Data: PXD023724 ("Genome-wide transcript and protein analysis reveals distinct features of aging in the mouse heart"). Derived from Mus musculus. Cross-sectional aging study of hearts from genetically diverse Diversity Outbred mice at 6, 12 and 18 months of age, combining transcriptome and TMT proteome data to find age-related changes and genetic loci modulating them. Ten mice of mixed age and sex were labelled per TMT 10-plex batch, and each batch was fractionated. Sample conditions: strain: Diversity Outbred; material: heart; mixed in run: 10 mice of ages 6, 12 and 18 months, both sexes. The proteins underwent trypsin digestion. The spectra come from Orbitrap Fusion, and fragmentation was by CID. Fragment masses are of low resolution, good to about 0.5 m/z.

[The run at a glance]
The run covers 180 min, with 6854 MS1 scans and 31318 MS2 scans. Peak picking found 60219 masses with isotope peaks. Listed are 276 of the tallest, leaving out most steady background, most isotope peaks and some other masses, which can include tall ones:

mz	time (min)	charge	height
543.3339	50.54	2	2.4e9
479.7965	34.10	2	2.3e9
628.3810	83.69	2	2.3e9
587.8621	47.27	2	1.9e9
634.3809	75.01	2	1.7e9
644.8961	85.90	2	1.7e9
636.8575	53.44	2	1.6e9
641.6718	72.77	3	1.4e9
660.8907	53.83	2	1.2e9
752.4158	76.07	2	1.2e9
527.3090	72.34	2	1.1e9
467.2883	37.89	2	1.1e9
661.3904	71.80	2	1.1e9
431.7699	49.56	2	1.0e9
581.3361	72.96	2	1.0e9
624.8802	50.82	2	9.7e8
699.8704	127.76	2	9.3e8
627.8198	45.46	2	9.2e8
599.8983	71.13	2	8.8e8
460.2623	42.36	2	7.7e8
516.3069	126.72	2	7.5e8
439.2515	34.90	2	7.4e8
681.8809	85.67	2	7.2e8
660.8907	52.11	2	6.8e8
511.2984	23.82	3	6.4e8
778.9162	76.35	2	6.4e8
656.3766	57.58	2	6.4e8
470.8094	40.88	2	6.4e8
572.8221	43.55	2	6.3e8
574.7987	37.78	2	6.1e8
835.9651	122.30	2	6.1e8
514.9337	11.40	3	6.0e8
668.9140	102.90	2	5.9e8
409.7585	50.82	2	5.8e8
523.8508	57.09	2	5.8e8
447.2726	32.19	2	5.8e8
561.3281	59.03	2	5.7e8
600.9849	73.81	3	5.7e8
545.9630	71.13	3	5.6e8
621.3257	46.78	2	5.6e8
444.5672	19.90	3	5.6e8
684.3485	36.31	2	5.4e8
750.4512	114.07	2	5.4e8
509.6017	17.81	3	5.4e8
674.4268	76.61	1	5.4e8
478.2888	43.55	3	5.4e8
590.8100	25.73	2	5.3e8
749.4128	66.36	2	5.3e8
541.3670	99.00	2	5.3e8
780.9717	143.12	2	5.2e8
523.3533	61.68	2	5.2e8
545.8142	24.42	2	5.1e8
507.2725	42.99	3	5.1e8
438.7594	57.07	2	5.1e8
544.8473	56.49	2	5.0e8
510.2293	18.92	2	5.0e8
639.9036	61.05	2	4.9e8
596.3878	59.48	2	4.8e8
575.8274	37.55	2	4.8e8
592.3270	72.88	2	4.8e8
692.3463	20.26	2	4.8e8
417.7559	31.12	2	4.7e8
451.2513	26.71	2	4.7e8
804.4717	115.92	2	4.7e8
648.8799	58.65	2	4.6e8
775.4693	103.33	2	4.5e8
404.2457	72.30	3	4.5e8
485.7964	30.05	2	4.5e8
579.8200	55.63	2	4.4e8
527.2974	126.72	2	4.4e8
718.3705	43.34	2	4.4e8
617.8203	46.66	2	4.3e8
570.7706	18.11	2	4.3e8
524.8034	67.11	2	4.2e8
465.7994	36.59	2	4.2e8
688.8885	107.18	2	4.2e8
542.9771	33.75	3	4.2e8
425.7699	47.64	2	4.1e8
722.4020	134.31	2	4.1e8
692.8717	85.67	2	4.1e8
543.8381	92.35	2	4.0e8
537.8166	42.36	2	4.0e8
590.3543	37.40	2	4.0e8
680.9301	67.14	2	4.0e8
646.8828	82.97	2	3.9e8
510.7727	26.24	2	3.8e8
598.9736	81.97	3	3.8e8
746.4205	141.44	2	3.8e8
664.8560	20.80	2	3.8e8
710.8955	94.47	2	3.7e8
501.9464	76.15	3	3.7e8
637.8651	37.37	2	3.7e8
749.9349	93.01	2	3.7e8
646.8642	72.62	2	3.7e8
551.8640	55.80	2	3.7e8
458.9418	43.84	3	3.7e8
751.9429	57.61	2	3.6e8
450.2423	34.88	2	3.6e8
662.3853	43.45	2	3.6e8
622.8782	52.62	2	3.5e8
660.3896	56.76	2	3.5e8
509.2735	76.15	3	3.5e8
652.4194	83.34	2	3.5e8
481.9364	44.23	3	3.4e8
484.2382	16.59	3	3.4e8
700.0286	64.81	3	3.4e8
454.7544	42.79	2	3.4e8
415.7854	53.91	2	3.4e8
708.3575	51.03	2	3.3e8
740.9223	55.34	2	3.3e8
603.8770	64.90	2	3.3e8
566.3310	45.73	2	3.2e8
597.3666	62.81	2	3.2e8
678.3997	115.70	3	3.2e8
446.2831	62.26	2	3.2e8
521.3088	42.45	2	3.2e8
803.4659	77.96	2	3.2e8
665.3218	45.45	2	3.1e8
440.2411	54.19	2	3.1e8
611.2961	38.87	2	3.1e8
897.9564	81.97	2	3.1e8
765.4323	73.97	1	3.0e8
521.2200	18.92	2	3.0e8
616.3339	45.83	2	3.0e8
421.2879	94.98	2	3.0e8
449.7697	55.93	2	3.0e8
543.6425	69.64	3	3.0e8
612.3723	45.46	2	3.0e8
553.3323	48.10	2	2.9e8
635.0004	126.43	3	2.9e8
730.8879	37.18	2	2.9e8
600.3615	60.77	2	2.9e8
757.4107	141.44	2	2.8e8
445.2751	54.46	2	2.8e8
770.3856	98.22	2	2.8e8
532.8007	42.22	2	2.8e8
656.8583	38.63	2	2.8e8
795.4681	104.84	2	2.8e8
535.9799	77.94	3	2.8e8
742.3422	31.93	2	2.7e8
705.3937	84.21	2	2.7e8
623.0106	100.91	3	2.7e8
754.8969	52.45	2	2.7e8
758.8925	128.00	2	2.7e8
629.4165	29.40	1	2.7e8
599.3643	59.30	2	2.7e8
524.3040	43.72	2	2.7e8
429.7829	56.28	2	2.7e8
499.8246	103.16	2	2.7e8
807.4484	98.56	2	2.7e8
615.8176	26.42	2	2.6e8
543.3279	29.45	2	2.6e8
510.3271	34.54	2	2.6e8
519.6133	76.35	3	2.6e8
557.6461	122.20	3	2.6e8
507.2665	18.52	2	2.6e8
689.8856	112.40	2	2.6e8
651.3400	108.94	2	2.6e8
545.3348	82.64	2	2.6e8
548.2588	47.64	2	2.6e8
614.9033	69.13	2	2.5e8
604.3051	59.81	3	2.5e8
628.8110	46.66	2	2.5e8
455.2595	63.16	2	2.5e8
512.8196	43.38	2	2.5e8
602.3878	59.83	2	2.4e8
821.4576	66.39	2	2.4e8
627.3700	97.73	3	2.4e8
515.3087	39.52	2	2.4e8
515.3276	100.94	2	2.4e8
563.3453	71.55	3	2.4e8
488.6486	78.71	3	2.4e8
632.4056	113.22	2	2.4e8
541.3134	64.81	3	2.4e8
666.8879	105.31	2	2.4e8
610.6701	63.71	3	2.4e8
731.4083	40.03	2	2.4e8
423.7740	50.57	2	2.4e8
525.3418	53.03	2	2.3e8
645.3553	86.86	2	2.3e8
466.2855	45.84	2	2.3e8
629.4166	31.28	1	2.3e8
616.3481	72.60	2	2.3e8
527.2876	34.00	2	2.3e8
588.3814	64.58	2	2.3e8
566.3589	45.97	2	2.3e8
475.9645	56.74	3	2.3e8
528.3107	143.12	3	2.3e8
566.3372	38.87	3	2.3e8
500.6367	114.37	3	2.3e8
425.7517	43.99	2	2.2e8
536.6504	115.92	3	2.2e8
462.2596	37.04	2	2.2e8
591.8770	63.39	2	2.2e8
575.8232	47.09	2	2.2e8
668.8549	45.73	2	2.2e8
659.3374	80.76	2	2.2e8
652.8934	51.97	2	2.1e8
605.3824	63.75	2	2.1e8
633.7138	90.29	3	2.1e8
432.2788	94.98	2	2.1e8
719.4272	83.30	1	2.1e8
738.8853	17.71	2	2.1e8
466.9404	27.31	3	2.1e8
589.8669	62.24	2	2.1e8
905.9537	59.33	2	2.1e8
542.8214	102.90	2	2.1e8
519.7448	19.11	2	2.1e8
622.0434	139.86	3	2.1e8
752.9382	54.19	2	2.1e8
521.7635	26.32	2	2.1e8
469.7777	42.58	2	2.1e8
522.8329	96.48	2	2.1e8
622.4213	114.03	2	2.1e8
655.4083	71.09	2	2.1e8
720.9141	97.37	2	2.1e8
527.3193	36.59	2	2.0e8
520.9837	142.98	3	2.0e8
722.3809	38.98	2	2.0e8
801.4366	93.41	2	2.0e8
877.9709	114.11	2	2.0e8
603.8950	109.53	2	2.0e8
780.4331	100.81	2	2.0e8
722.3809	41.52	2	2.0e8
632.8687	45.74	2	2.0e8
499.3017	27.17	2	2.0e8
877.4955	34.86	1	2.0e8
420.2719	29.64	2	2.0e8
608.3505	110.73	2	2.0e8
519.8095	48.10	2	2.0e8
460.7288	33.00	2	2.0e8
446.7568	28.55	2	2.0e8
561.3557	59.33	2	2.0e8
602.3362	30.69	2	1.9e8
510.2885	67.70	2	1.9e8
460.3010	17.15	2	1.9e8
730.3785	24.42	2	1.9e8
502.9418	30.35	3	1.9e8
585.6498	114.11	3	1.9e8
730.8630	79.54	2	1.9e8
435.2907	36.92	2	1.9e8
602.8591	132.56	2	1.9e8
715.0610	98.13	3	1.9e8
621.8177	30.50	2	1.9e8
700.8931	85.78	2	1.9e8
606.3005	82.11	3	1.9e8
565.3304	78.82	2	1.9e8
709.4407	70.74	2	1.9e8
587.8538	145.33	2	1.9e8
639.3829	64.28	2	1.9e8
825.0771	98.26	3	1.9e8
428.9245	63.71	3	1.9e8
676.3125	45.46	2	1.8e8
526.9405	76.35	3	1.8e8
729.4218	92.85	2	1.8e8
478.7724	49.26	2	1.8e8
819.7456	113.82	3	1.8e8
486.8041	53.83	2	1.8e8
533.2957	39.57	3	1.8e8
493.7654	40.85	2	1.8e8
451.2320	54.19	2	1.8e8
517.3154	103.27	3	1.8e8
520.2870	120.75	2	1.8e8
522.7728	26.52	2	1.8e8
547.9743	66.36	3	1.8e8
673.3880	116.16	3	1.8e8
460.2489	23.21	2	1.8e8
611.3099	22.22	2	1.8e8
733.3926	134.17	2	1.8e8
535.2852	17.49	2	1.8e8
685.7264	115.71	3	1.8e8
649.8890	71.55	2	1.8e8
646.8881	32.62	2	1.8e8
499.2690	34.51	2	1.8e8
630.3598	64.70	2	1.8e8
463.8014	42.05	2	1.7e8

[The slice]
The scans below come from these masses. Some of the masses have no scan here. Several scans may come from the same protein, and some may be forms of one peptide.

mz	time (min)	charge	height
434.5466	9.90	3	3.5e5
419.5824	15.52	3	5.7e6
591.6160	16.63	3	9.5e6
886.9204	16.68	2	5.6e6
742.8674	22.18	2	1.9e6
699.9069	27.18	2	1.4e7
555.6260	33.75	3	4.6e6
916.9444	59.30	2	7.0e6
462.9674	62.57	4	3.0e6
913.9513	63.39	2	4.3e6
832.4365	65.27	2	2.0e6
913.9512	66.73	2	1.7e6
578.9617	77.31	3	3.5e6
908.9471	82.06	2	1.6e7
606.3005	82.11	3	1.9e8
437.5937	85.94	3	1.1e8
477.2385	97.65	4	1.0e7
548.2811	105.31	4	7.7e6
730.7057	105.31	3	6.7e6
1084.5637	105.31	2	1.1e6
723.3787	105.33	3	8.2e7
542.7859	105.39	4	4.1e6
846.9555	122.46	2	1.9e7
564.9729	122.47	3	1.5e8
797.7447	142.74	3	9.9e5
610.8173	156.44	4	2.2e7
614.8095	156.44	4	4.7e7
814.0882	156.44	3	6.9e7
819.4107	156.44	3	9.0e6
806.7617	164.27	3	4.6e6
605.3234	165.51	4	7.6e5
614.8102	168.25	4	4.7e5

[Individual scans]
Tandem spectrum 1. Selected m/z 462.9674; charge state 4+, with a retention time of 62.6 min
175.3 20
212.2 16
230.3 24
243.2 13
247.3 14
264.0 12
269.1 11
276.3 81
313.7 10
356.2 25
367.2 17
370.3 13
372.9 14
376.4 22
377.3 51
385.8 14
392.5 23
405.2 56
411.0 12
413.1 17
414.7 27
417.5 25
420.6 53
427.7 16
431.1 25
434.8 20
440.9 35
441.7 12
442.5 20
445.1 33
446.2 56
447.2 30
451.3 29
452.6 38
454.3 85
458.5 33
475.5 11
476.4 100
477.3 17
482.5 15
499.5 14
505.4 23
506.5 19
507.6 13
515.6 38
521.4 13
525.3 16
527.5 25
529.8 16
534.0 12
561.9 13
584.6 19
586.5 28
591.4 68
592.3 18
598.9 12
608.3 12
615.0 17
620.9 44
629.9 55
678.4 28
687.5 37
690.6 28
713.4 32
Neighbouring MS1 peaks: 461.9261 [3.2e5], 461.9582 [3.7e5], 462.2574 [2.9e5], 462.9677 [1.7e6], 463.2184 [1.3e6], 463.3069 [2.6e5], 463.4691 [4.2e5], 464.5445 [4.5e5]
Top hit: [+229.1629]-M[+15.9949]VDSLQTSLDAETR + a calcium ion in place of two protons (+37.947 Da) (site open)
ID confidence: 90%
From: Myosin-6 (Myh6, Q02566) (or a close relative)
Explained peaks: y1+ at 175.3 | y2+ at 276.3 | b1+ at 377.3 | y3+ at 405.2 | b2+ or y4+ at 476.4 | y9++ at 529.8 | y10++ at 586.5 | b3+ at 591.4 | b3+ M+1 at 592.3 | y11++ at 629.9 | b4+ at 678.4 | y12++ or b10++ at 687.5

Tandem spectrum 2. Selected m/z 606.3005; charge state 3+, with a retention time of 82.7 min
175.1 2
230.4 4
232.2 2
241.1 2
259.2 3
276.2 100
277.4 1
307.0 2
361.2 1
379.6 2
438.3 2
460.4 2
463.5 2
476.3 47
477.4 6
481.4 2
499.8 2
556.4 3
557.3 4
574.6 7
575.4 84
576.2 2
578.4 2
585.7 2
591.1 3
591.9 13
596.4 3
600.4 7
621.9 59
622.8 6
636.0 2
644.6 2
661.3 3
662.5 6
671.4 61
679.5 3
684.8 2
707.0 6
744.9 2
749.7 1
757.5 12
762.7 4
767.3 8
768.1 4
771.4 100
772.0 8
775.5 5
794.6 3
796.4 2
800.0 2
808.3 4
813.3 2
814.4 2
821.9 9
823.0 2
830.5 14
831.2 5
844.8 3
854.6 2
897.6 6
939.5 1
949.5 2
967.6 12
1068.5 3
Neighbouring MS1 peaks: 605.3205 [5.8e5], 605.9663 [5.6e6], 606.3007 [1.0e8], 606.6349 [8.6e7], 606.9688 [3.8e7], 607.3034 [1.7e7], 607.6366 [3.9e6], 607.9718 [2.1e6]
Top hit: [+229.1629]-MVDSLQTSLDAETR + a sodium ion in place of a proton (+21.982 Da) (site open)
ID confidence: 90%
From: Myosin-6 (Myh6, Q02566) (or a close relative)
Explained peaks: y1+ at 175.1 | y2+ at 276.2 | y4+ at 476.3 | y4+ M+1 at 477.4 | b3-H2O+ at 557.3 | b3+ at 575.4 | y5-NH3+ at 596.4 | y11++ at 621.9 | b4+ at 662.5 | b10++ at 671.4 | y12++ at 679.5 | b11++ at 707.0 | b5-H2O+ at 757.5 | b12++ at 771.4 | b5+ at 775.5 | b13++ at 821.9

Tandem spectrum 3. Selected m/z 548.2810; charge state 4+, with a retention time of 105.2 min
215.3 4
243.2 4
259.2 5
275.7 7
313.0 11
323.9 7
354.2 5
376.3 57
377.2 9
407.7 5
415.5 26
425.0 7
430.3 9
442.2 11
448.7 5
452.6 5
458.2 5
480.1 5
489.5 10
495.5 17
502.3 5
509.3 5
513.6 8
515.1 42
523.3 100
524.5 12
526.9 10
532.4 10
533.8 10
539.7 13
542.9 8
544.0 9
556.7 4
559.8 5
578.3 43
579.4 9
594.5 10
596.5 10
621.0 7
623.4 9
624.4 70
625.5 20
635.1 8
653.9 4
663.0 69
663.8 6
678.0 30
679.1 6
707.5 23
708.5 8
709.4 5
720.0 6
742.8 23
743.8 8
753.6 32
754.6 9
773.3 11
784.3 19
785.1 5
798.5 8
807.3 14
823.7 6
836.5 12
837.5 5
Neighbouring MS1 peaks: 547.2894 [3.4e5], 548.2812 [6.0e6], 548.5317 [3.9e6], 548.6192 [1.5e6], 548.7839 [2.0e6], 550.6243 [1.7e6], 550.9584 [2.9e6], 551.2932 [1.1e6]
Top hit: [+229.1629]-NAYEESLEHLETFK[+229.1629] + a sodium ion in place of a proton (+21.982 Da) (site open)
ID confidence: 90%
From: Myosin-6 (Myh6, Q02566) (or a close relative)
Explained peaks: y3++ at 313.0 | y1+ at 376.3 | y1+ M+1 at 377.2 | b2+ at 415.5 | y10+++ at 495.5 | y2+ at 523.3 | y2+ M+1 at 524.5 | precursor-H2O++++ at 544.0 | b3+ or y7++ at 578.3 | b8++ at 594.5 | y3+ at 624.4 | y3+ M+1 at 625.5 | b9++ at 663.0 | y9++ at 678.0 | b4+ at 707.5 | b4+ M+1 at 708.5 | y10++ at 742.8 | y4+ at 753.6 | y4+ M+1 at 754.6 | b11++ at 784.3 | y11++ at 807.3 | b5+ at 836.5 | b5+ M+1 at 837.5

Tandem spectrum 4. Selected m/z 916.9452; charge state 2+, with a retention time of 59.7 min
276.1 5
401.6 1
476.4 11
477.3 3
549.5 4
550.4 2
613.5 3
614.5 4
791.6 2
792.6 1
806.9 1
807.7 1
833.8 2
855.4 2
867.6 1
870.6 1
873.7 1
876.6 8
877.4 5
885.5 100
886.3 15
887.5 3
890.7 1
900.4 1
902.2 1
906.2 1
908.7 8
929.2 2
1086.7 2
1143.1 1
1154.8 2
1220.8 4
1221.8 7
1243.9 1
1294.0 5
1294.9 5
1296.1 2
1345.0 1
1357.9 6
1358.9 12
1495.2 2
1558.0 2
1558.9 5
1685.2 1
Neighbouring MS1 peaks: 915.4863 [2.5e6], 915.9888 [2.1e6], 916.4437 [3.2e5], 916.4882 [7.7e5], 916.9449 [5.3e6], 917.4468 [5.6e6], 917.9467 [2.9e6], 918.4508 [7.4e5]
Top hit: [+229.1629]-M[+15.9949]VDSLQTSLDAETR plus a sodium ion in place of a proton (+21.982 Da), site not determined
ID confidence: 35%
From: Myosin-6 (Myh6, Q02566) (or a close relative), if the peptide is right
Explained peaks: y2+ at 276.1 | y4+ or b2+ at 476.4 | b3+ at 613.5 | y7+ at 791.6 | y7+ M+1 at 792.6 | y11+ at 1220.8 | b12+ at 1558.0

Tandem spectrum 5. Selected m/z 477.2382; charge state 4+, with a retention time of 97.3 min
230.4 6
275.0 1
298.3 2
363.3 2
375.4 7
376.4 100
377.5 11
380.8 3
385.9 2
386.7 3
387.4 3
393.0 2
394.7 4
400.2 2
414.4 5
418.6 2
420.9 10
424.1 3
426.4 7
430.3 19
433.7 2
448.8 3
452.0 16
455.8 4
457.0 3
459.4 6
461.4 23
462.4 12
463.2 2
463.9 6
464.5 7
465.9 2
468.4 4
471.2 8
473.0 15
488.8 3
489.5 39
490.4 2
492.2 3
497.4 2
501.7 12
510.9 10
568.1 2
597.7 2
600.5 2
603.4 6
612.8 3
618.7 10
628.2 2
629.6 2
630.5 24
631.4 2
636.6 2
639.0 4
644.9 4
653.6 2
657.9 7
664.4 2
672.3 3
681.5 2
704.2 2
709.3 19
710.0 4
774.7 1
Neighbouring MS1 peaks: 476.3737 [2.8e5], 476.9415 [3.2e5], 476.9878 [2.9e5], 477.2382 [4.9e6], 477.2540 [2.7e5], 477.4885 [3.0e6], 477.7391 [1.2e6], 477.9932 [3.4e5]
Top hit: [+229.1629]-AITDAAMM[+15.9949]AEELK[+229.1629] and a calcium ion in place of two protons (+37.947 Da), position not fixed by the fragments
ID confidence: 75%
Other contenders: [+229.1629]-AITDAAM[+15.9949]MAEELK[+229.1629] + a calcium ion in place of two protons (+37.947 Da) (site open) 15%
Positional isomers that this scan does not fully resolve.
From: Myosin-6 (Myh6, Q02566) (or a close relative)
Explained peaks under the best match: y1+ at 376.4 | y1+ M+1 at 377.5 | b2+ at 414.4 | precursor-H2O++++ at 473.0 | y2+ at 489.5 | y2+ M+1 at 490.4 | y3-H2O+ at 600.5 | y8++ at 603.4 | y3+ at 618.7 | b4+ at 630.5 | b4+ M+1 at 631.4 | y9++ at 639.0 | b10++ at 644.9 | b11++ at 709.3

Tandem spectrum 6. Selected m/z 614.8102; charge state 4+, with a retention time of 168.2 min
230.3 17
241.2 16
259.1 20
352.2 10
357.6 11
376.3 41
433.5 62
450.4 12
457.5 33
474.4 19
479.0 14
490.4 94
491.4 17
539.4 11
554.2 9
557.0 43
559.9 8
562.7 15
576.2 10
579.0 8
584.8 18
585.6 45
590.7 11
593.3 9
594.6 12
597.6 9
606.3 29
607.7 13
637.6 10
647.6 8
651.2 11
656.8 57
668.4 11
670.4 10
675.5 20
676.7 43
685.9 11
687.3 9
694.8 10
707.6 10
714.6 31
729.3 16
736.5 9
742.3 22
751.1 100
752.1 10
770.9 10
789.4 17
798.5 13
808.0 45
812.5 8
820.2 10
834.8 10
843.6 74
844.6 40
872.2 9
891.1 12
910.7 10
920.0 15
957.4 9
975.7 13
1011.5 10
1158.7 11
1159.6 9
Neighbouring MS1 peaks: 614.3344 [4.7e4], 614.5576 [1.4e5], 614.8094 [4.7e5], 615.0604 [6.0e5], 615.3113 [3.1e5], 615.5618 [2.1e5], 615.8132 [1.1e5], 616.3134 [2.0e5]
Top hit: [+229.1629]-NLQEEISDLTEQLGEGGK[+229.1629] and a calcium ion in place of two protons (+37.947 Da), position not fixed by the fragments
ID confidence: 90%
From: Myosin-6 (Myh6, Q02566)
Explained peaks: y1+ at 376.3 | y2+ at 433.5 | b2+ at 457.5 | y3+ at 490.4 | y3+ M+1 at 491.4 | b3+ at 585.6 | y9++ at 593.3 | y5+ at 676.7 | b10++ at 687.3 | y11++ at 707.6 | b4+ at 714.6 | y12++ at 751.1 | y6+ at 789.4 | b12++ at 834.8 | b5+ at 843.6 | b5+ M+1 at 844.6 | y14++ at 872.2 | b13++ at 891.1 | b14-H2O++ at 910.7 | b8+ at 1158.7 | b8+ M+1 at 1159.6

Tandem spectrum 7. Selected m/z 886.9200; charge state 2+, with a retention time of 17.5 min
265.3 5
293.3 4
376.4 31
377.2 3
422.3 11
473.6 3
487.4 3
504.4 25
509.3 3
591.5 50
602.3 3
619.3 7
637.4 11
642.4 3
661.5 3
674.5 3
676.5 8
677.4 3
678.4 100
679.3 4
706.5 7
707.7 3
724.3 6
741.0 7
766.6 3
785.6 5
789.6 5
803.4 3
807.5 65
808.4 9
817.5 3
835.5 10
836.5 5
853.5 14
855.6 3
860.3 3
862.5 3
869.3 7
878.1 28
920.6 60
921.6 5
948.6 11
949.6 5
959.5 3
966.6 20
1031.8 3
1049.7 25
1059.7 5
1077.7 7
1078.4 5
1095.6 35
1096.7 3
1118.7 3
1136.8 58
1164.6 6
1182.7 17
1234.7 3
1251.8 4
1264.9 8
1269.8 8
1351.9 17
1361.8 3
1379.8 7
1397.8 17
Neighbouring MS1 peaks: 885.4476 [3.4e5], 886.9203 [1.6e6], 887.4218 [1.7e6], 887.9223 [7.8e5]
Top hit: YEESQSELESSQK[+229.1629]
ID confidence: 99%
From: Myosin-6 (Myh6, Q02566) (or a close relative)
Explained peaks: a2+ at 265.3 | b2+ at 293.3 | y1+ at 376.4 | y1+ M+1 at 377.2 | b3+ at 422.3 | y2-NH3+ at 487.4 | y2+ at 504.4 | b4+ at 509.3 | y3+ at 591.5 | b5-H2O+ at 619.3 | b5+ at 637.4 | y4-NH3+ at 661.5 | y10++ at 676.5 | y4+ at 678.4 | y4+ M+1 at 679.3 | b6-H2O+ at 706.5 | b6+ at 724.3 | y5-H2O+ at 789.6 | y5+ at 807.5 | y5+ M+1 at 808.4 | b7-H2O+ at 835.5 | b7+ at 853.5 | precursor-H2O++ at 878.1 | y6+ at 920.6 | y6+ M+1 at 921.6 | b8-H2O+ at 948.6 | b8+ at 966.6 | y7-H2O+ at 1031.8 | y7+ at 1049.7 | b9-H2O+ at 1077.7 | b9+ at 1095.6 | b9+ M+1 at 1096.7 | y8-H2O+ at 1118.7 | y8+ at 1136.8 | b10-H2O+ at 1164.6 | b10+ at 1182.7 | b11-H2O+ at 1251.8 | y9+ at 1264.9 | b11+ at 1269.8 | y10+ at 1351.9 | b12-H2O+ at 1379.8 | b12+ at 1397.8

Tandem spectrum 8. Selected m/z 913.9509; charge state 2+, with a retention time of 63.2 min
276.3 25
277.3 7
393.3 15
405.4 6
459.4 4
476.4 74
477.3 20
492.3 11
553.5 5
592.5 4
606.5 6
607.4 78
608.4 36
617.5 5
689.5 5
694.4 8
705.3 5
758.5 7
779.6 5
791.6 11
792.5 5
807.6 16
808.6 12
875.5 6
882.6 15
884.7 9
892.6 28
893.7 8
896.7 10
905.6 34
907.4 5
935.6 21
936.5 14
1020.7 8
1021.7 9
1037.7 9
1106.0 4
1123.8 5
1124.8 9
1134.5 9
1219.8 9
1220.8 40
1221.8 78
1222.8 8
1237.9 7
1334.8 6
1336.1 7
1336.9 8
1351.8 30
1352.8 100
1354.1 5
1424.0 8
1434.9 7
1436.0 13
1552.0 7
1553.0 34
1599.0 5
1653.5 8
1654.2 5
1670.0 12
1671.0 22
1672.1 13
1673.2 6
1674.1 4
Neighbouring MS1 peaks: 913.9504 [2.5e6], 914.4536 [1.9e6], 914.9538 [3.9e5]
Top hit: [+229.1629]-M[+31.9898]VDSLQTSLDAETR
ID confidence: 90%
From: Myosin-6 (Myh6, Q02566) (or a close relative)
Explained peaks: y2+ at 276.3 | b1+ at 393.3 | y3+ at 405.4 | y4-NH3+ at 459.4 | y4+ at 476.4 | y4+ M+1 at 477.3 | b2+ at 492.3 | b3+ at 607.4 | b3+ M+1 at 608.4 | b4+ at 694.4 | a5+ at 779.6 | y7+ at 791.6 | y7+ M+1 at 792.5 | b5+ at 807.6 | y8-NH3+ at 875.5 | y8+ at 892.6 | y8+ M+1 at 893.7 | b6+ at 935.6 | b6+ M+1 at 936.5 | y9+ at 1020.7 | b8+ at 1123.8 | b9-NH3+ at 1219.8 | y11+ at 1220.8 | b10-NH3+ at 1334.8 | b10+ at 1351.8 | y13+ at 1434.9 | b12+ at 1552.0

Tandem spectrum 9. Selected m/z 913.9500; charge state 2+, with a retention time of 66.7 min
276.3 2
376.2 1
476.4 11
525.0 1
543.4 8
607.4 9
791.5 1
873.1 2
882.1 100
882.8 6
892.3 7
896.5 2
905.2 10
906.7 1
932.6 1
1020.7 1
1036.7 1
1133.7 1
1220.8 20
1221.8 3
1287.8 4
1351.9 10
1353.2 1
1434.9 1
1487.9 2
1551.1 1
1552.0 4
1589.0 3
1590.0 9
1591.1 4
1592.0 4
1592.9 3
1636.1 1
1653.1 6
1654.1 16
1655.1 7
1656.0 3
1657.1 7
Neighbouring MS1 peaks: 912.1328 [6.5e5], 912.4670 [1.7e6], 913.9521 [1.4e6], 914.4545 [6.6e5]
The same precursor as scan 8, but 3 min later. Recurring here: that scan's b3+, b10+, b12+, y2+, y4+ and y11+.
Top hit: [+229.1629]-M[+31.9898]VDSLQTSLDAETR
ID confidence: 90%
From: Myosin-6 (Myh6, Q02566) (or a close relative)
Explained peaks: y2+ at 276.3 | y4+ at 476.4 | b3+ at 607.4 | precursor-H2O++ at 905.2 | b7+ at 1036.7 | y11+ at 1220.8 | y11+ M+1 at 1221.8 | b10+ at 1351.9 | b12+ at 1552.0 | b13+ at 1653.1

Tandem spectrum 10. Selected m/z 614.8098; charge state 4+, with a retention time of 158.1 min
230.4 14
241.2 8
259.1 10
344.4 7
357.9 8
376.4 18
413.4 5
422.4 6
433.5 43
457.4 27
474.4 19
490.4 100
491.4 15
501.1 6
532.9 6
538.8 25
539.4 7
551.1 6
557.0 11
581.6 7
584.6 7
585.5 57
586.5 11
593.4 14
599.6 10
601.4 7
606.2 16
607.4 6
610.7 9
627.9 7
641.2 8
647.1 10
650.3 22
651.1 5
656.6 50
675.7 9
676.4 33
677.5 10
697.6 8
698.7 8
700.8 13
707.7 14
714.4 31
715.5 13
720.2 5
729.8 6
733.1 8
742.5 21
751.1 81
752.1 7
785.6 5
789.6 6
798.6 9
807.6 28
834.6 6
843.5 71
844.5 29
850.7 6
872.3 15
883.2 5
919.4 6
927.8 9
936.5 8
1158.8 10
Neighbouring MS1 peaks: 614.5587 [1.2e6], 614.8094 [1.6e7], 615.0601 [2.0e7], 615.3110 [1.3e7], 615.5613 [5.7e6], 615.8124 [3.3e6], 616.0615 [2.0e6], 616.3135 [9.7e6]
Same precursor as scan 6, but 10 min earlier. A modification may sit on another residue here, which would move the fragments between the two sites. Recurring here: that scan's b5+, b8+, y1+, y2+, y3+, y9++, y11++ and y12++.
Top hit: [+229.1629]-NLQEEISDLTEQLGEGGK[+229.1629] and a calcium ion in place of two protons (+37.947 Da), position not fixed by the fragments
ID confidence: 90%
From: Myosin-6 (Myh6, Q02566)
Explained peaks: b1+ at 344.4 | y1+ at 376.4 | y2+ at 433.5 | b2+ at 457.4 | y3+ at 490.4 | y3+ M+1 at 491.4 | b3+ at 585.5 | b3+ M+1 at 586.5 | y9++ at 593.4 | precursor-H2O++++ at 610.7 | y10++ at 650.3 | y11++ at 707.7 | y5+ at 714.4 | y5+ M+1 at 715.5 | y12++ at 751.1 | y13-H2O++ at 798.6 | y13++ at 807.6 | b5+ at 843.5 | b5+ M+1 at 844.5 | b13++ or y14++ at 872.3 | y15++ at 936.5 | b8+ at 1158.8

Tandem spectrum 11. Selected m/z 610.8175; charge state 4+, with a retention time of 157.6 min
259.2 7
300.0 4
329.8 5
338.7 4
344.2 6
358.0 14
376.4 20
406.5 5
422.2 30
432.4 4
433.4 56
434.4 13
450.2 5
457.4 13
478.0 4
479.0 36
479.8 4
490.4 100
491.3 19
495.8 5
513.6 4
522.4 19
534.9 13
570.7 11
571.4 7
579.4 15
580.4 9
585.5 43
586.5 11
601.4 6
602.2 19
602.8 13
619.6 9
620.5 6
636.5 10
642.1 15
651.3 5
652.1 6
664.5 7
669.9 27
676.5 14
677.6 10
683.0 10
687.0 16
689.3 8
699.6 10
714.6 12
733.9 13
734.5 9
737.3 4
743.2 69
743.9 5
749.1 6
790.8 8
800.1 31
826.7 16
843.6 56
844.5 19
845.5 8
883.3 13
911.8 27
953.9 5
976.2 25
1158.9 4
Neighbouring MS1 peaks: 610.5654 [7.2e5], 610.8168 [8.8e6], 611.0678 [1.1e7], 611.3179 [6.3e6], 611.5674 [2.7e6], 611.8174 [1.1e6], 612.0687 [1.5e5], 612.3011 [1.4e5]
Against scan 10, this peptide measures about 15.97 Da lighter. Recurring here: that scan's b1+, b2+, b5+, y1+, y2+ and y3+. Moved by the same mass, divided by the ion's charge: that scan's y10++ to 642.1, y11++ to 699.6, y12++ to 743.2.
Top hit: [+229.1629]-NLQEEISDLTEQLGEGGK[+229.1629] and a sodium ion in place of a proton (+21.982 Da), position not fixed by the fragments
ID confidence: 90%
From: Myosin-6 (Myh6, Q02566)
Explained peaks: y5++ at 338.7 | b1+ at 344.2 | b4++ at 358.0 | y1+ at 376.4 | y2+ at 433.4 | y2+ M+1 at 434.4 | b2+ at 457.4 | b6++ at 479.0 | y3+ at 490.4 | y3+ M+1 at 491.3 | y8++ at 534.9 | y9++ or b3+ at 585.5 | y4-H2O+ at 601.4 | y4+ at 619.6 | b9++ at 636.5 | y10++ at 642.1 | y5+ at 676.5 | b10++ at 687.0 | y11++ at 699.6 | b4+ at 714.6 | y12++ at 743.2 | b12++ at 826.7 | b5+ at 843.6 | b5+ M+1 at 844.5 | b13++ at 883.3 | b14++ at 911.8 | b15++ at 976.2

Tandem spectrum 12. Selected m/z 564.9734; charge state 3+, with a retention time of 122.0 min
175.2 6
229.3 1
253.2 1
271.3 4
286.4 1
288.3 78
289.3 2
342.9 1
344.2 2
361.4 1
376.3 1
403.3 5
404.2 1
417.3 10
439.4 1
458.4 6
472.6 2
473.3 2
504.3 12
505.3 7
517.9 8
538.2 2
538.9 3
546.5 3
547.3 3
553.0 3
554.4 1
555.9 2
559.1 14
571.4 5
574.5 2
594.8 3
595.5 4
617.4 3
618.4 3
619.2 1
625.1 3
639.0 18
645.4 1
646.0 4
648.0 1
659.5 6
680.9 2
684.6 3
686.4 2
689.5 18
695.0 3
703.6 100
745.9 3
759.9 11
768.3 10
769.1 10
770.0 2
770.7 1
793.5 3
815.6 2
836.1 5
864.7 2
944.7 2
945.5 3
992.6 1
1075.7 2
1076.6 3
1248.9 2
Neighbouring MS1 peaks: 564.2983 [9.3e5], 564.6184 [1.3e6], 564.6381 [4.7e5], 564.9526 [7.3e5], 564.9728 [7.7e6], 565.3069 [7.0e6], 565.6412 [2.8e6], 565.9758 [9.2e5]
Top hit: [+229.1629]-NNLLQAELEELR plus a sodium ion in place of a proton (+21.982 Da), site not determined
ID confidence: 90%
From: Myosin-6 (Myh6, Q02566) (or a close relative)
Explained peaks: y1+ at 175.2 | y2-NH3+ at 271.3 | y2+ at 288.3 | y3+ at 417.3 | b2+ at 458.4 | b7++ at 517.9 | y4+ at 546.5 | y9-H2O++ at 553.0 | precursor-H2O+++ at 559.1 | b3+ at 571.4 | b8++ at 574.5 | b9++ at 639.0 | y5+ at 659.5 | b4+ at 684.6 | b10++ at 703.6 | b11++ at 759.9 | y6-NH3+ at 793.5

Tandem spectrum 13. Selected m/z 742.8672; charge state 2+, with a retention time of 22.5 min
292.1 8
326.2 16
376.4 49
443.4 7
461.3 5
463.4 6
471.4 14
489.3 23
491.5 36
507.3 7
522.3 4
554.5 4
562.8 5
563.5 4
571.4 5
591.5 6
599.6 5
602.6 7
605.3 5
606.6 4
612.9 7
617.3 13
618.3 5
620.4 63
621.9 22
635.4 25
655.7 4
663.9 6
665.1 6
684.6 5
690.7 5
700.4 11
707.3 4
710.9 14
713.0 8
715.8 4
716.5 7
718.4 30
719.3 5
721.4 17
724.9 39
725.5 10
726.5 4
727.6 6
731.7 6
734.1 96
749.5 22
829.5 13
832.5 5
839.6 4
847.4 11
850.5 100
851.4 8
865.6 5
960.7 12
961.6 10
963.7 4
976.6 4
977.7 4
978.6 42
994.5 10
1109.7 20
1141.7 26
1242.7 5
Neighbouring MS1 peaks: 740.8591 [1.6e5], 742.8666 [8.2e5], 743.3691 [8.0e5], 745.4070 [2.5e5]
Top hit: ELTYQTEEDK[+229.1629]
ID confidence: 99%
From: Myosin-6 (Myh6, Q02566)
Explained peaks: b3-H2O+ at 326.2 | y1+ at 376.4 | b4-H2O+ at 489.3 | y2+ at 491.5 | b4+ at 507.3 | y7++ at 571.4 | b5-H2O+ at 617.3 | y3+ at 620.4 | y8++ at 621.9 | b5+ at 635.4 | b6-H2O+ at 718.4 | precursor-H2O++ at 734.1 | y4+ at 749.5 | y5-H2O+ at 832.5 | b7-H2O+ at 847.4 | y5+ at 850.5 | y5+ M+1 at 851.4 | b7+ at 865.6 | b8-H2O+ at 976.6 | y6+ at 978.6 | b8+ at 994.5 | y7+ at 1141.7 | y8+ at 1242.7

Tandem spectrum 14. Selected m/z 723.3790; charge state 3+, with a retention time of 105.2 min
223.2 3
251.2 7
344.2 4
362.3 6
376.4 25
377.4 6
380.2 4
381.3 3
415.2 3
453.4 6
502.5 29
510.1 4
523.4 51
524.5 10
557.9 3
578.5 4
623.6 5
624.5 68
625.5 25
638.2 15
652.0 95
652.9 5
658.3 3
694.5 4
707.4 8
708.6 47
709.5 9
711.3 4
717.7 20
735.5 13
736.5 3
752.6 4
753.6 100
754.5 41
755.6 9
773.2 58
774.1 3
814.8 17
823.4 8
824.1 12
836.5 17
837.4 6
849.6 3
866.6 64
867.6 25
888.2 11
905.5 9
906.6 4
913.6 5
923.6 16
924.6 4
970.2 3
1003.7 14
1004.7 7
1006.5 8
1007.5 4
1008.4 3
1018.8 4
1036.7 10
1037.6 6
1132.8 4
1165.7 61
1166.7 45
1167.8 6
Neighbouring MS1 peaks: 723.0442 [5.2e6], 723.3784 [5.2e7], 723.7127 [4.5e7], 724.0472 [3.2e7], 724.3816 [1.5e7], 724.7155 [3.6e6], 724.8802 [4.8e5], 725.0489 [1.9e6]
Compared with scan 3, the neutral mass is about 21.98 Da lighter. The peaks in common include that scan's b2+, b4+, b5+, y1+, y2+, y3+ and y4+. Shifted by that mass, divided by the ion's charge: scan 3's b9++ to 652.0, b11++ to 773.2.
Top hit: [+229.1629]-NAYEESLEHLETFK[+229.1629]
ID confidence: 99%
From: Myosin-6 (Myh6, Q02566) (or a close relative)
Explained peaks: b1+ at 344.2 | y1+ at 376.4 | b2+ at 415.2 | y6++ at 502.5 | y2+ at 523.4 | y2+ M+1 at 524.5 | b3+ at 578.5 | y8++ at 623.6 | y3+ at 624.5 | y3+ M+1 at 625.5 | b9++ at 652.0 | b4+ at 707.4 | b10++ at 708.6 | precursor-H2O+++ at 717.7 | y4-H2O+ at 735.5 | y4+ at 753.6 | y4+ M+1 at 754.5 | b11++ at 773.2 | b12-H2O++ at 814.8 | b12++ at 823.4 | b5+ at 836.5 | b5+ M+1 at 837.4 | y5-NH3+ at 849.6 | y5+ at 866.6 | y5+ M+1 at 867.6 | b13-H2O++ at 888.2 | b6-H2O+ at 905.5 | b6+ at 923.6 | b6+ M+1 at 924.6 | y6+ at 1003.7 | y6+ M+1 at 1004.7 | b7+ at 1036.7 | b7+ M+1 at 1037.6 | y7+ at 1132.8 | b8+ at 1165.7 | b8+ M+1 at 1166.7

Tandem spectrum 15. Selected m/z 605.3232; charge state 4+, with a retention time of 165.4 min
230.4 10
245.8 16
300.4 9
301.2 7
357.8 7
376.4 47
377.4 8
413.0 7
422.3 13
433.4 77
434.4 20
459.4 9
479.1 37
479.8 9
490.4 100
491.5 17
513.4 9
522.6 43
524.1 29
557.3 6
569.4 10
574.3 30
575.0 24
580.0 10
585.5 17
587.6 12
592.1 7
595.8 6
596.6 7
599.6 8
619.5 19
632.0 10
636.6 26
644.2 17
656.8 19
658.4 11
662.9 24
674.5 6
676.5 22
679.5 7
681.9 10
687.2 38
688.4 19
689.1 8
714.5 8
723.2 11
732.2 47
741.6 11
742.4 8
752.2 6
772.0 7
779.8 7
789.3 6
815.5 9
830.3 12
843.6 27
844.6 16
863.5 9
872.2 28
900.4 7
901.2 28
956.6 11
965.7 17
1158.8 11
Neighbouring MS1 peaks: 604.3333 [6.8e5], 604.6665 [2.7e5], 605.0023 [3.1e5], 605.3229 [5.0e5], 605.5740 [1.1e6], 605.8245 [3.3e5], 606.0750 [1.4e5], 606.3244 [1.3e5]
Compared with scan 11, this peptide measures about 21.98 Da lighter. Shared peaks include scan 11's b6++, b9++, b10++, y1+, y2+, y3+, y4+ and y5+. Moved by the same mass, divided by the ion's charge: that scan's b13++ to 872.2, y8++ to 524.1, y12++ to 732.2.
Top hit: [+229.1629]-NLQEEISDLTEQLGEGGK[+229.1629]
ID confidence: 99%
From: Myosin-6 (Myh6, Q02566)
Explained peaks: y3++ at 245.8 | b4++ at 357.8 | y1+ at 376.4 | y1+ M+1 at 377.4 | y2+ at 433.4 | y2+ M+1 at 434.4 | y7++ at 459.4 | b6++ at 479.1 | y3+ at 490.4 | y3+ M+1 at 491.5 | b7++ at 522.6 | y8++ at 524.1 | y9++ at 574.3 | b3+ at 585.5 | y4+ at 619.5 | b9++ at 636.6 | y5-H2O+ at 658.4 | y5+ at 676.5 | y11-H2O++ at 679.5 | b10++ at 687.2 | b4+ at 714.5 | y12++ at 732.2 | b12++ or a5+ at 815.5 | b5+ at 843.6 | b5+ M+1 at 844.6 | b13++ at 872.2 | b6+ at 956.6 | b8+ at 1158.8

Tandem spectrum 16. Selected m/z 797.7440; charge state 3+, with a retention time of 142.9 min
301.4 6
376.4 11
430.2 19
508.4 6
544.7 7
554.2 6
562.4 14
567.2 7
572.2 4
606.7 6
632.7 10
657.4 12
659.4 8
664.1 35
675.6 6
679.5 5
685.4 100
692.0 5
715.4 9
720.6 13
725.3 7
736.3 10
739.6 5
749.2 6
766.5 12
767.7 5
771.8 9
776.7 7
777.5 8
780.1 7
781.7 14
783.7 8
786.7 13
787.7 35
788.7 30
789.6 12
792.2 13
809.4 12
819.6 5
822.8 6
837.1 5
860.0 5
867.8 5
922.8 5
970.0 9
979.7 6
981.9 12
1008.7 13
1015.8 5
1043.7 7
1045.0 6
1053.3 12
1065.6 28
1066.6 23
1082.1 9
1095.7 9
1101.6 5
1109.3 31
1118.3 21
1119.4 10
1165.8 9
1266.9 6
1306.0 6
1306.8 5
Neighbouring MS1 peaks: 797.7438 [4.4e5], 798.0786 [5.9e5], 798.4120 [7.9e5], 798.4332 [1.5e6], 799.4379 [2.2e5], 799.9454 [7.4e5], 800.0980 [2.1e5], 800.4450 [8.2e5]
Top hit: unassigned

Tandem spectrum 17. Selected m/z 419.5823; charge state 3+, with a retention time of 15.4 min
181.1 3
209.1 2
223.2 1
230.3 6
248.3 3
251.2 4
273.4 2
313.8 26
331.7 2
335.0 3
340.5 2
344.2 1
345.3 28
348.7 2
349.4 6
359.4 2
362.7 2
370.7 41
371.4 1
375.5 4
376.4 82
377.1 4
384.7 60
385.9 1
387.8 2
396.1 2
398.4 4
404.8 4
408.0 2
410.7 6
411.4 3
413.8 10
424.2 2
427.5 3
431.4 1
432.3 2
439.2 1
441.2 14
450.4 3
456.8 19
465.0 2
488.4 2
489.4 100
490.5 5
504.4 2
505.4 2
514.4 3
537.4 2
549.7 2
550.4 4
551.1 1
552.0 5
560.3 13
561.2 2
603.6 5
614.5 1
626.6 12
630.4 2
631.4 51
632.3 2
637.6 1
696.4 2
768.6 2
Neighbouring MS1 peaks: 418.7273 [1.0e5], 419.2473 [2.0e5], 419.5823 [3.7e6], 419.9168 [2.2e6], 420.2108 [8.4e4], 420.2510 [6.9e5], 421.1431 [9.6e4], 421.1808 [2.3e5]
Top hit: [+229.1629]-N[+0.9840]SQAHLK[+229.1629]
ID confidence: 85%
Other contenders: [+229.1629]-NSQ[+0.9840]AHLK[+229.1629] 15%
Positional isomers that this scan does not fully resolve.
From: Myosin-6 (Myh6, Q02566)
Explained peaks under the best match: y3++ at 313.8 | b1+ at 345.3 | y4++ at 349.4 | y1+ at 376.4 | b5++ at 384.7 | b6++ at 441.2 | y6++ at 456.8 | y2+ at 489.4 | y2+ M+1 at 490.5 | b3+ at 560.3 | b3+ M+1 at 561.2 | y3+ at 626.6 | b4+ at 631.4 | b4+ M+1 at 632.3

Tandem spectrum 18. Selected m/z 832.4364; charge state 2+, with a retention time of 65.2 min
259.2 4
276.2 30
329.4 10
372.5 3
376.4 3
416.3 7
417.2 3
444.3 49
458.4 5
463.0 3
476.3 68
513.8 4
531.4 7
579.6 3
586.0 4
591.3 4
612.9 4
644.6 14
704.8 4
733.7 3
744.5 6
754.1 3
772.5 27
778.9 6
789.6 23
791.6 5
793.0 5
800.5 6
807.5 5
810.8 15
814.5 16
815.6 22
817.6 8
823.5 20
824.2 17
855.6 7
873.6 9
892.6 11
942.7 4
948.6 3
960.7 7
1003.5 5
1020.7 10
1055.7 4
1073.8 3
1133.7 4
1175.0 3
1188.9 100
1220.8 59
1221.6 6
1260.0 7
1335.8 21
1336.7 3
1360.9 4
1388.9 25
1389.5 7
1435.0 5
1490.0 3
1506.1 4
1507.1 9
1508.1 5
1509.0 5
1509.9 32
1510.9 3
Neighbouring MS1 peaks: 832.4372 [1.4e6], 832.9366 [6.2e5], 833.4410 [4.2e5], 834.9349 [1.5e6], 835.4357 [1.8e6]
Relative to scan 9, this peptide measures about 163.03 Da lighter. Shared peaks include that scan's y2+, y4+ and y11+. Shifted by that mass: that scan's b3+ to 444.3 (b2+ here), b7+ to 873.6 (b6+ here), b10+ to 1188.9 (b9+ here), b12+ to 1388.9 (b11+ here), b13+ to 1490.0 (b12+ here).
Top hit: [+229.1629]-VDSLQTSLDAETR
ID confidence: 99%
From: Myosin-6 (Myh6, Q02566) (or a close relative)
Explained peaks: y2-NH3+ at 259.2 | y2+ at 276.2 | b1+ at 329.4 | a2+ at 416.3 | b2+ at 444.3 | y4-H2O+ at 458.4 | y4+ at 476.3 | b3+ at 531.4 | y5+ at 591.3 | b4+ at 644.6 | a5+ at 744.5 | b5+ at 772.5 | y7+ at 791.6 | precursor-H2O++ at 823.5 | b6-H2O+ at 855.6 | b6+ at 873.6 | y8+ at 892.6 | b7-H2O+ at 942.7 | b7+ at 960.7 | y9+ at 1020.7 | b8-H2O+ at 1055.7 | b8+ at 1073.8 | y10+ at 1133.7 | b9+ at 1188.9 | y11+ at 1220.8 | y11+ M+1 at 1221.6 | b10+ at 1260.0 | y12+ at 1335.8 | y12+ M+1 at 1336.7 | a11+ at 1360.9 | b11+ at 1388.9 | b12+ at 1490.0

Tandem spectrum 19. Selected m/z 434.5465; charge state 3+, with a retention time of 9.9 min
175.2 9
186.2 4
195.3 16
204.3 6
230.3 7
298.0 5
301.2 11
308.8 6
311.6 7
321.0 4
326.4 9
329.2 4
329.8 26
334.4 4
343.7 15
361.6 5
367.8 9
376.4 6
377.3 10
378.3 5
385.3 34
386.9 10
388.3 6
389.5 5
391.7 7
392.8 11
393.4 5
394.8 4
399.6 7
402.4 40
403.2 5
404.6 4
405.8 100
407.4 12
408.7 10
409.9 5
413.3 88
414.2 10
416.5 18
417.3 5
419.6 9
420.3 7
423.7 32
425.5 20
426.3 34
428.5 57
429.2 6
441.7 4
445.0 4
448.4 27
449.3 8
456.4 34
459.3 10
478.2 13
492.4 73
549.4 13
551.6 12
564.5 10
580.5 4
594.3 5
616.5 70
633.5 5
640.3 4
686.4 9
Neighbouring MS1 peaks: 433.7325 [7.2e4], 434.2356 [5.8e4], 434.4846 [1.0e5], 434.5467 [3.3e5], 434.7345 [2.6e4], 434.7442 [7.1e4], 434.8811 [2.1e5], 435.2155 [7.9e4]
Top hit: [+229.1629]-M[+15.9949]DGHC[+57.0215]APLR
ID confidence: 99%
From: Plexin-B2 (Plxnb2, B2RXS4)
Explained peaks: y1+ at 175.2 | y5++ at 308.8 | b4++ at 343.7 | b1+ or y6++ at 377.3 | y3+ at 385.3 | y7++ at 405.8 | b5++ at 423.7 | y4+ at 456.4 | b6++ at 459.3 | b2+ at 492.4 | b3+ at 549.4 | b8++ at 564.5 | y5+ at 616.5 | b4+ at 686.4

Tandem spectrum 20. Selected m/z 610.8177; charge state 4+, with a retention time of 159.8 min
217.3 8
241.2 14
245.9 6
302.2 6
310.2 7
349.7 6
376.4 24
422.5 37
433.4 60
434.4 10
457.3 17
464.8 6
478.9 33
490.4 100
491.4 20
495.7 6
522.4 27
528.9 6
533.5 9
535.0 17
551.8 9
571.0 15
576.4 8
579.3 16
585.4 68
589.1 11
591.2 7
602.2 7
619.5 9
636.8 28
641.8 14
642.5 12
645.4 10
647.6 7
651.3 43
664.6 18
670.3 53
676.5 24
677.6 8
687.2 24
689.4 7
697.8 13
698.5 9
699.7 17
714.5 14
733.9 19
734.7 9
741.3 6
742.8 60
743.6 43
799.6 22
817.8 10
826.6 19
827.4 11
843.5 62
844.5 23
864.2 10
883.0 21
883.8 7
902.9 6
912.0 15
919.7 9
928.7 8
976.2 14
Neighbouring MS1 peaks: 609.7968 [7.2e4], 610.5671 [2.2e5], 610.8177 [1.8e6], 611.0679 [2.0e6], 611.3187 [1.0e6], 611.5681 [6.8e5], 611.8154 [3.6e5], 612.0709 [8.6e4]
The same precursor as scan 11, but 2 min later. Recurring here: that scan's y2+, y3+, y4+, y5+, y8++, y10++, y11++ and y12++.
Top hit: [+229.1629]-NLQEEISDLTEQLGEGGK[+229.1629] with a sodium ion in place of a proton (+21.982 Da); the site is not settled
ID confidence: 90%
From: Myosin-6 (Myh6, Q02566)
Explained peaks: y2++ at 217.3 | y3++ at 245.9 | y4++ at 310.2 | y1+ at 376.4 | b5++ at 422.5 | y2+ at 433.4 | y2+ M+1 at 434.4 | b2+ at 457.3 | b6++ at 478.9 | y3+ at 490.4 | y3+ M+1 at 491.4 | y8++ at 535.0 | b3+ or y9++ at 585.4 | y4+ at 619.5 | y10++ at 641.8 | y5+ at 676.5 | y5+ M+1 at 677.6 | b10++ at 687.2 | y11++ at 699.7 | b4+ at 714.5 | y12++ at 742.8 | y13++ at 799.6 | b12++ or b5-NH3+ at 826.6 | b5+ at 843.5 | b5+ M+1 at 844.5 | y14++ at 864.2 | b13++ at 883.0 | y15-H2O++ at 919.7 | y15++ at 928.7 | b15++ at 976.2

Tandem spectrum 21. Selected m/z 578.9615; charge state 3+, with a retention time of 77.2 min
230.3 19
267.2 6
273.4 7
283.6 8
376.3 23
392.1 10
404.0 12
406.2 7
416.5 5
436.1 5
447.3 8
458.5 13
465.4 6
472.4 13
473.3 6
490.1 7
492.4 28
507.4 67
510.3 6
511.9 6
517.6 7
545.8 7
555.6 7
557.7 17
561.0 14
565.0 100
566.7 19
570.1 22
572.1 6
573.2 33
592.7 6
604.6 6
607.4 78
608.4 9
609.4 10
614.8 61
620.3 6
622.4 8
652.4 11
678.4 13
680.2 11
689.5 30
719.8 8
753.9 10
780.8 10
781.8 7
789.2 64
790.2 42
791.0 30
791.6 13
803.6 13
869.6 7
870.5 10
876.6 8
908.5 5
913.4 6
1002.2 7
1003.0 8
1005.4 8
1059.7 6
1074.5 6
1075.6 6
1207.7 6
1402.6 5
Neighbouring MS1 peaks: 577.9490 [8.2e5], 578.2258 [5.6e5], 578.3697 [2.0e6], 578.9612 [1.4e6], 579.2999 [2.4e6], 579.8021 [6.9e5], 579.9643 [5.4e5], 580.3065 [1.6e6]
Top hit: [+229.1629]-FDDAVVQSDMK[+229.1629] + a sodium ion in place of a proton (+21.982 Da) (site open)
ID confidence: 90%
From: Heat shock cognate 71 kDa protein (Hspa8, P63017)
Explained peaks: y1+ at 376.3 | b2+ at 492.4 | y2+ at 507.4 | y8++ at 565.0 | precursor-H2O+++ at 573.2 | b3+ at 607.4 | b3+ M+1 at 608.4 | b9++ at 614.8 | y9++ at 622.4 | b4+ at 678.4 | y10++ or b10++ at 680.2 | b6+ at 876.6

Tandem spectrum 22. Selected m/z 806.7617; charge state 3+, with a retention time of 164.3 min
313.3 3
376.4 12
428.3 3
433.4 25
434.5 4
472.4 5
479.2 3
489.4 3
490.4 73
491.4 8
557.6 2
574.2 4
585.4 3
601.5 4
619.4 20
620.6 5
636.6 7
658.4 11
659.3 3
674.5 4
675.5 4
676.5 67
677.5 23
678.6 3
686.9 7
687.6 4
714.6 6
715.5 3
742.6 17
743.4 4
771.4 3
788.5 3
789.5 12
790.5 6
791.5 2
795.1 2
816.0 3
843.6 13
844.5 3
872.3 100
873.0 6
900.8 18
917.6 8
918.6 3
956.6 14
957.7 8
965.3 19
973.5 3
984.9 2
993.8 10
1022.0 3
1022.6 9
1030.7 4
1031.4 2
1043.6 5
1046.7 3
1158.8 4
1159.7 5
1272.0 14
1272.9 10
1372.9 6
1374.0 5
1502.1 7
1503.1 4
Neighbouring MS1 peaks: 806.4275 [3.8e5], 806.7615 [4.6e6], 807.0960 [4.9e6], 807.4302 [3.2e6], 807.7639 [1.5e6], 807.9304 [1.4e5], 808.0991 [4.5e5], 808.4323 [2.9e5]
Same neutral mass as scan 15, at another charge. The peaks in common include scan 15's b9++, b10++, b13++, y1+, y2+, y3+, y4+ and y5+.
Top hit: [+229.1629]-NLQEEISDLTEQLGEGGK[+229.1629]
ID confidence: 99%
From: Myosin-6 (Myh6, Q02566)
Explained peaks: y1+ at 376.4 | y2+ at 433.4 | y2+ M+1 at 434.5 | y3-H2O+ at 472.4 | y3+ at 490.4 | y3+ M+1 at 491.4 | b3+ at 585.4 | y4-H2O+ at 601.5 | y4+ at 619.4 | y4+ M+1 at 620.6 | b9++ at 636.6 | y5-H2O+ at 658.4 | y5-H2O+ M+1 at 659.3 | y5+ at 676.5 | y5+ M+1 at 677.5 | b10++ at 686.9 | b4+ at 714.6 | b4+ M+1 at 715.5 | b11-H2O++ at 742.6 | y13++ at 788.5 | y6+ at 789.5 | y6+ M+1 at 790.5 | b5+ at 843.6 | b5+ M+1 at 844.5 | b13++ at 872.3 | b14++ at 900.8 | y7+ at 917.6 | y7+ M+1 at 918.6 | b6+ at 956.6 | b6+ M+1 at 957.7 | b15++ at 965.3 | b16++ at 993.8 | b7+ at 1043.6 | y8+ at 1046.7 | b9+ at 1272.0 | b9+ M+1 at 1272.9 | b10+ at 1372.9 | b10+ M+1 at 1374.0

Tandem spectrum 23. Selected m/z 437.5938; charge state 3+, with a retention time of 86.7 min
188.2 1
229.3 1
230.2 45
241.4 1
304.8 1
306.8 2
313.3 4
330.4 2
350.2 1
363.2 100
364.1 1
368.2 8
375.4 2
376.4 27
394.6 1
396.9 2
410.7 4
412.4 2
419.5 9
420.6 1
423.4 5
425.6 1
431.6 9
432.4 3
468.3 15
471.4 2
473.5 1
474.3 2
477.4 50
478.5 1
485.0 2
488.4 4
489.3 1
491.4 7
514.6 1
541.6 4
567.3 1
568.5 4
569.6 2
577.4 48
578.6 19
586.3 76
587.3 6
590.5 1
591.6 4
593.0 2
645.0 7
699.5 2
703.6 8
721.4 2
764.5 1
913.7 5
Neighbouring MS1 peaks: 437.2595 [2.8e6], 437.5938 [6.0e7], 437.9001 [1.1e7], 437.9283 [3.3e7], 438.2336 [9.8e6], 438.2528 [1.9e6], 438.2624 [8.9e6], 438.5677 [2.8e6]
Top hit: [+229.1629]-LQDLVDK[+229.1629] with a sodium ion in place of a proton (+21.982 Da) (unlocalised)
ID confidence: 90%
From: Myosin-6 (Myh6, Q02566) (or a close relative)
Explained peaks: y4++ at 363.2 | y1+ at 376.4 | precursor-H2O+++ at 431.6 | b6++ at 468.3 | b3+ at 586.3 | b3+ M+1 at 587.3

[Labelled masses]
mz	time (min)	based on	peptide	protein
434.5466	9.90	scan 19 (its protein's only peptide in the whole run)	[+229.1629]-M[+15.9949]DGHC[+57.0215]APLR	Plxnb2 (rests on one peptide)
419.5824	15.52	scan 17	[+229.1629]-N[+0.9840]SQAHLK[+229.1629] (site uncertain)	Myh6
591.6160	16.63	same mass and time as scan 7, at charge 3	YEESQSELESSQK[+229.1629]	Myh6 (or a close relative)
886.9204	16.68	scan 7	YEESQSELESSQK[+229.1629]	Myh6 (or a close relative)
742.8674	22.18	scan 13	ELTYQTEEDK[+229.1629]	Myh6
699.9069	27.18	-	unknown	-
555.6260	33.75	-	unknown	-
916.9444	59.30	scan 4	[+229.1629]-M[+15.9949]VDSLQTSLDAETR with a sodium ion in place of a proton (+21.982 Da); the site is not settled (only a guess)	Myh6 (or a close relative), if the peptide is right
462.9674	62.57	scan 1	[+229.1629]-M[+15.9949]VDSLQTSLDAETR plus a calcium ion in place of two protons (+37.947 Da), site not determined	Myh6 (or a close relative)
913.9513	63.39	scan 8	[+229.1629]-M[+31.9898]VDSLQTSLDAETR	Myh6 (or a close relative)
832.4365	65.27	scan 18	[+229.1629]-VDSLQTSLDAETR	Myh6 (or a close relative)
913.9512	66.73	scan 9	[+229.1629]-M[+31.9898]VDSLQTSLDAETR	Myh6 (or a close relative)
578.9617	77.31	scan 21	[+229.1629]-FDDAVVQSDMK[+229.1629] + a sodium ion in place of a proton (+21.982 Da) (site open)	Hspa8
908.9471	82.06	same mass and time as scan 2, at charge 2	[+229.1629]-MVDSLQTSLDAETR with a sodium ion in place of a proton (+21.982 Da); the site is not settled	Myh6 (or a close relative)
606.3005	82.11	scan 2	[+229.1629]-MVDSLQTSLDAETR, carrying a sodium ion in place of a proton (+21.982 Da) at an undetermined site	Myh6 (or a close relative)
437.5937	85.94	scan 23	[+229.1629]-LQDLVDK[+229.1629] with a sodium ion in place of a proton (+21.982 Da) (unlocalised)	Myh6 (or a close relative)
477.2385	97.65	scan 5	[+229.1629]-AITDAAMM[+15.9949]AEELK[+229.1629] with a calcium ion in place of two protons (+37.947 Da); the site is not settled (site uncertain)	Myh6 (or a close relative)
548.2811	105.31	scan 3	[+229.1629]-NAYEESLEHLETFK[+229.1629] plus a sodium ion in place of a proton (+21.982 Da), site not determined	Myh6 (or a close relative)
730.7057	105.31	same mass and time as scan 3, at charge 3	[+229.1629]-NAYEESLEHLETFK[+229.1629] with a sodium ion in place of a proton (+21.982 Da); the site is not settled	Myh6 (or a close relative)
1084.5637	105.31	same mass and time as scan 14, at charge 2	[+229.1629]-NAYEESLEHLETFK[+229.1629]	Myh6 (or a close relative)
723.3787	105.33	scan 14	[+229.1629]-NAYEESLEHLETFK[+229.1629]	Myh6 (or a close relative)
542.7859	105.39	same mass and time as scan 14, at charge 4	[+229.1629]-NAYEESLEHLETFK[+229.1629]	Myh6 (or a close relative)
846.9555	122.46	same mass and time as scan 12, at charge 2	[+229.1629]-NNLLQAELEELR with a sodium ion in place of a proton (+21.982 Da); the site is not settled	Myh6 (or a close relative)
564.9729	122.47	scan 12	[+229.1629]-NNLLQAELEELR, carrying a sodium ion in place of a proton (+21.982 Da) at an undetermined site	Myh6 (or a close relative)
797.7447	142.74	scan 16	unknown	-
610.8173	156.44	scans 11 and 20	[+229.1629]-NLQEEISDLTEQLGEGGK[+229.1629] plus a sodium ion in place of a proton (+21.982 Da), site not determined	Myh6
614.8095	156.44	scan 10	[+229.1629]-NLQEEISDLTEQLGEGGK[+229.1629] + a calcium ion in place of two protons (+37.947 Da) (site open)	Myh6
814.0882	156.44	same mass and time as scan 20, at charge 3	[+229.1629]-NLQEEISDLTEQLGEGGK[+229.1629] plus a sodium ion in place of a proton (+21.982 Da), site not determined	Myh6
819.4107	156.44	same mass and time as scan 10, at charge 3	[+229.1629]-NLQEEISDLTEQLGEGGK[+229.1629], carrying a calcium ion in place of two protons (+37.947 Da) at an undetermined site	Myh6
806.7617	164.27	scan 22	[+229.1629]-NLQEEISDLTEQLGEGGK[+229.1629]	Myh6
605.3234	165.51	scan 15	[+229.1629]-NLQEEISDLTEQLGEGGK[+229.1629]	Myh6
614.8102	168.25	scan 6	[+229.1629]-NLQEEISDLTEQLGEGGK[+229.1629] plus a calcium ion in place of two protons (+37.947 Da), site not determined	Myh6

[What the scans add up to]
- Scans 1, 2, 3, 5, 6, 7, 8, 9, 10, 11, 12, 13, 14, 15, 17, 18, 20, 22 and 23: 10 peptides of Myosin-6 (Myh6, Q02566). These scans cover residues 1462-1474, 1488-1501, 1506-1523, 1595-1608, 1647-1653, 1680-1691, 1760-1772, 1851-1860 and 1866-1872 of its 1938 residues. 7 of the peptides could also come from a close relative. Scan 4 may belong here too.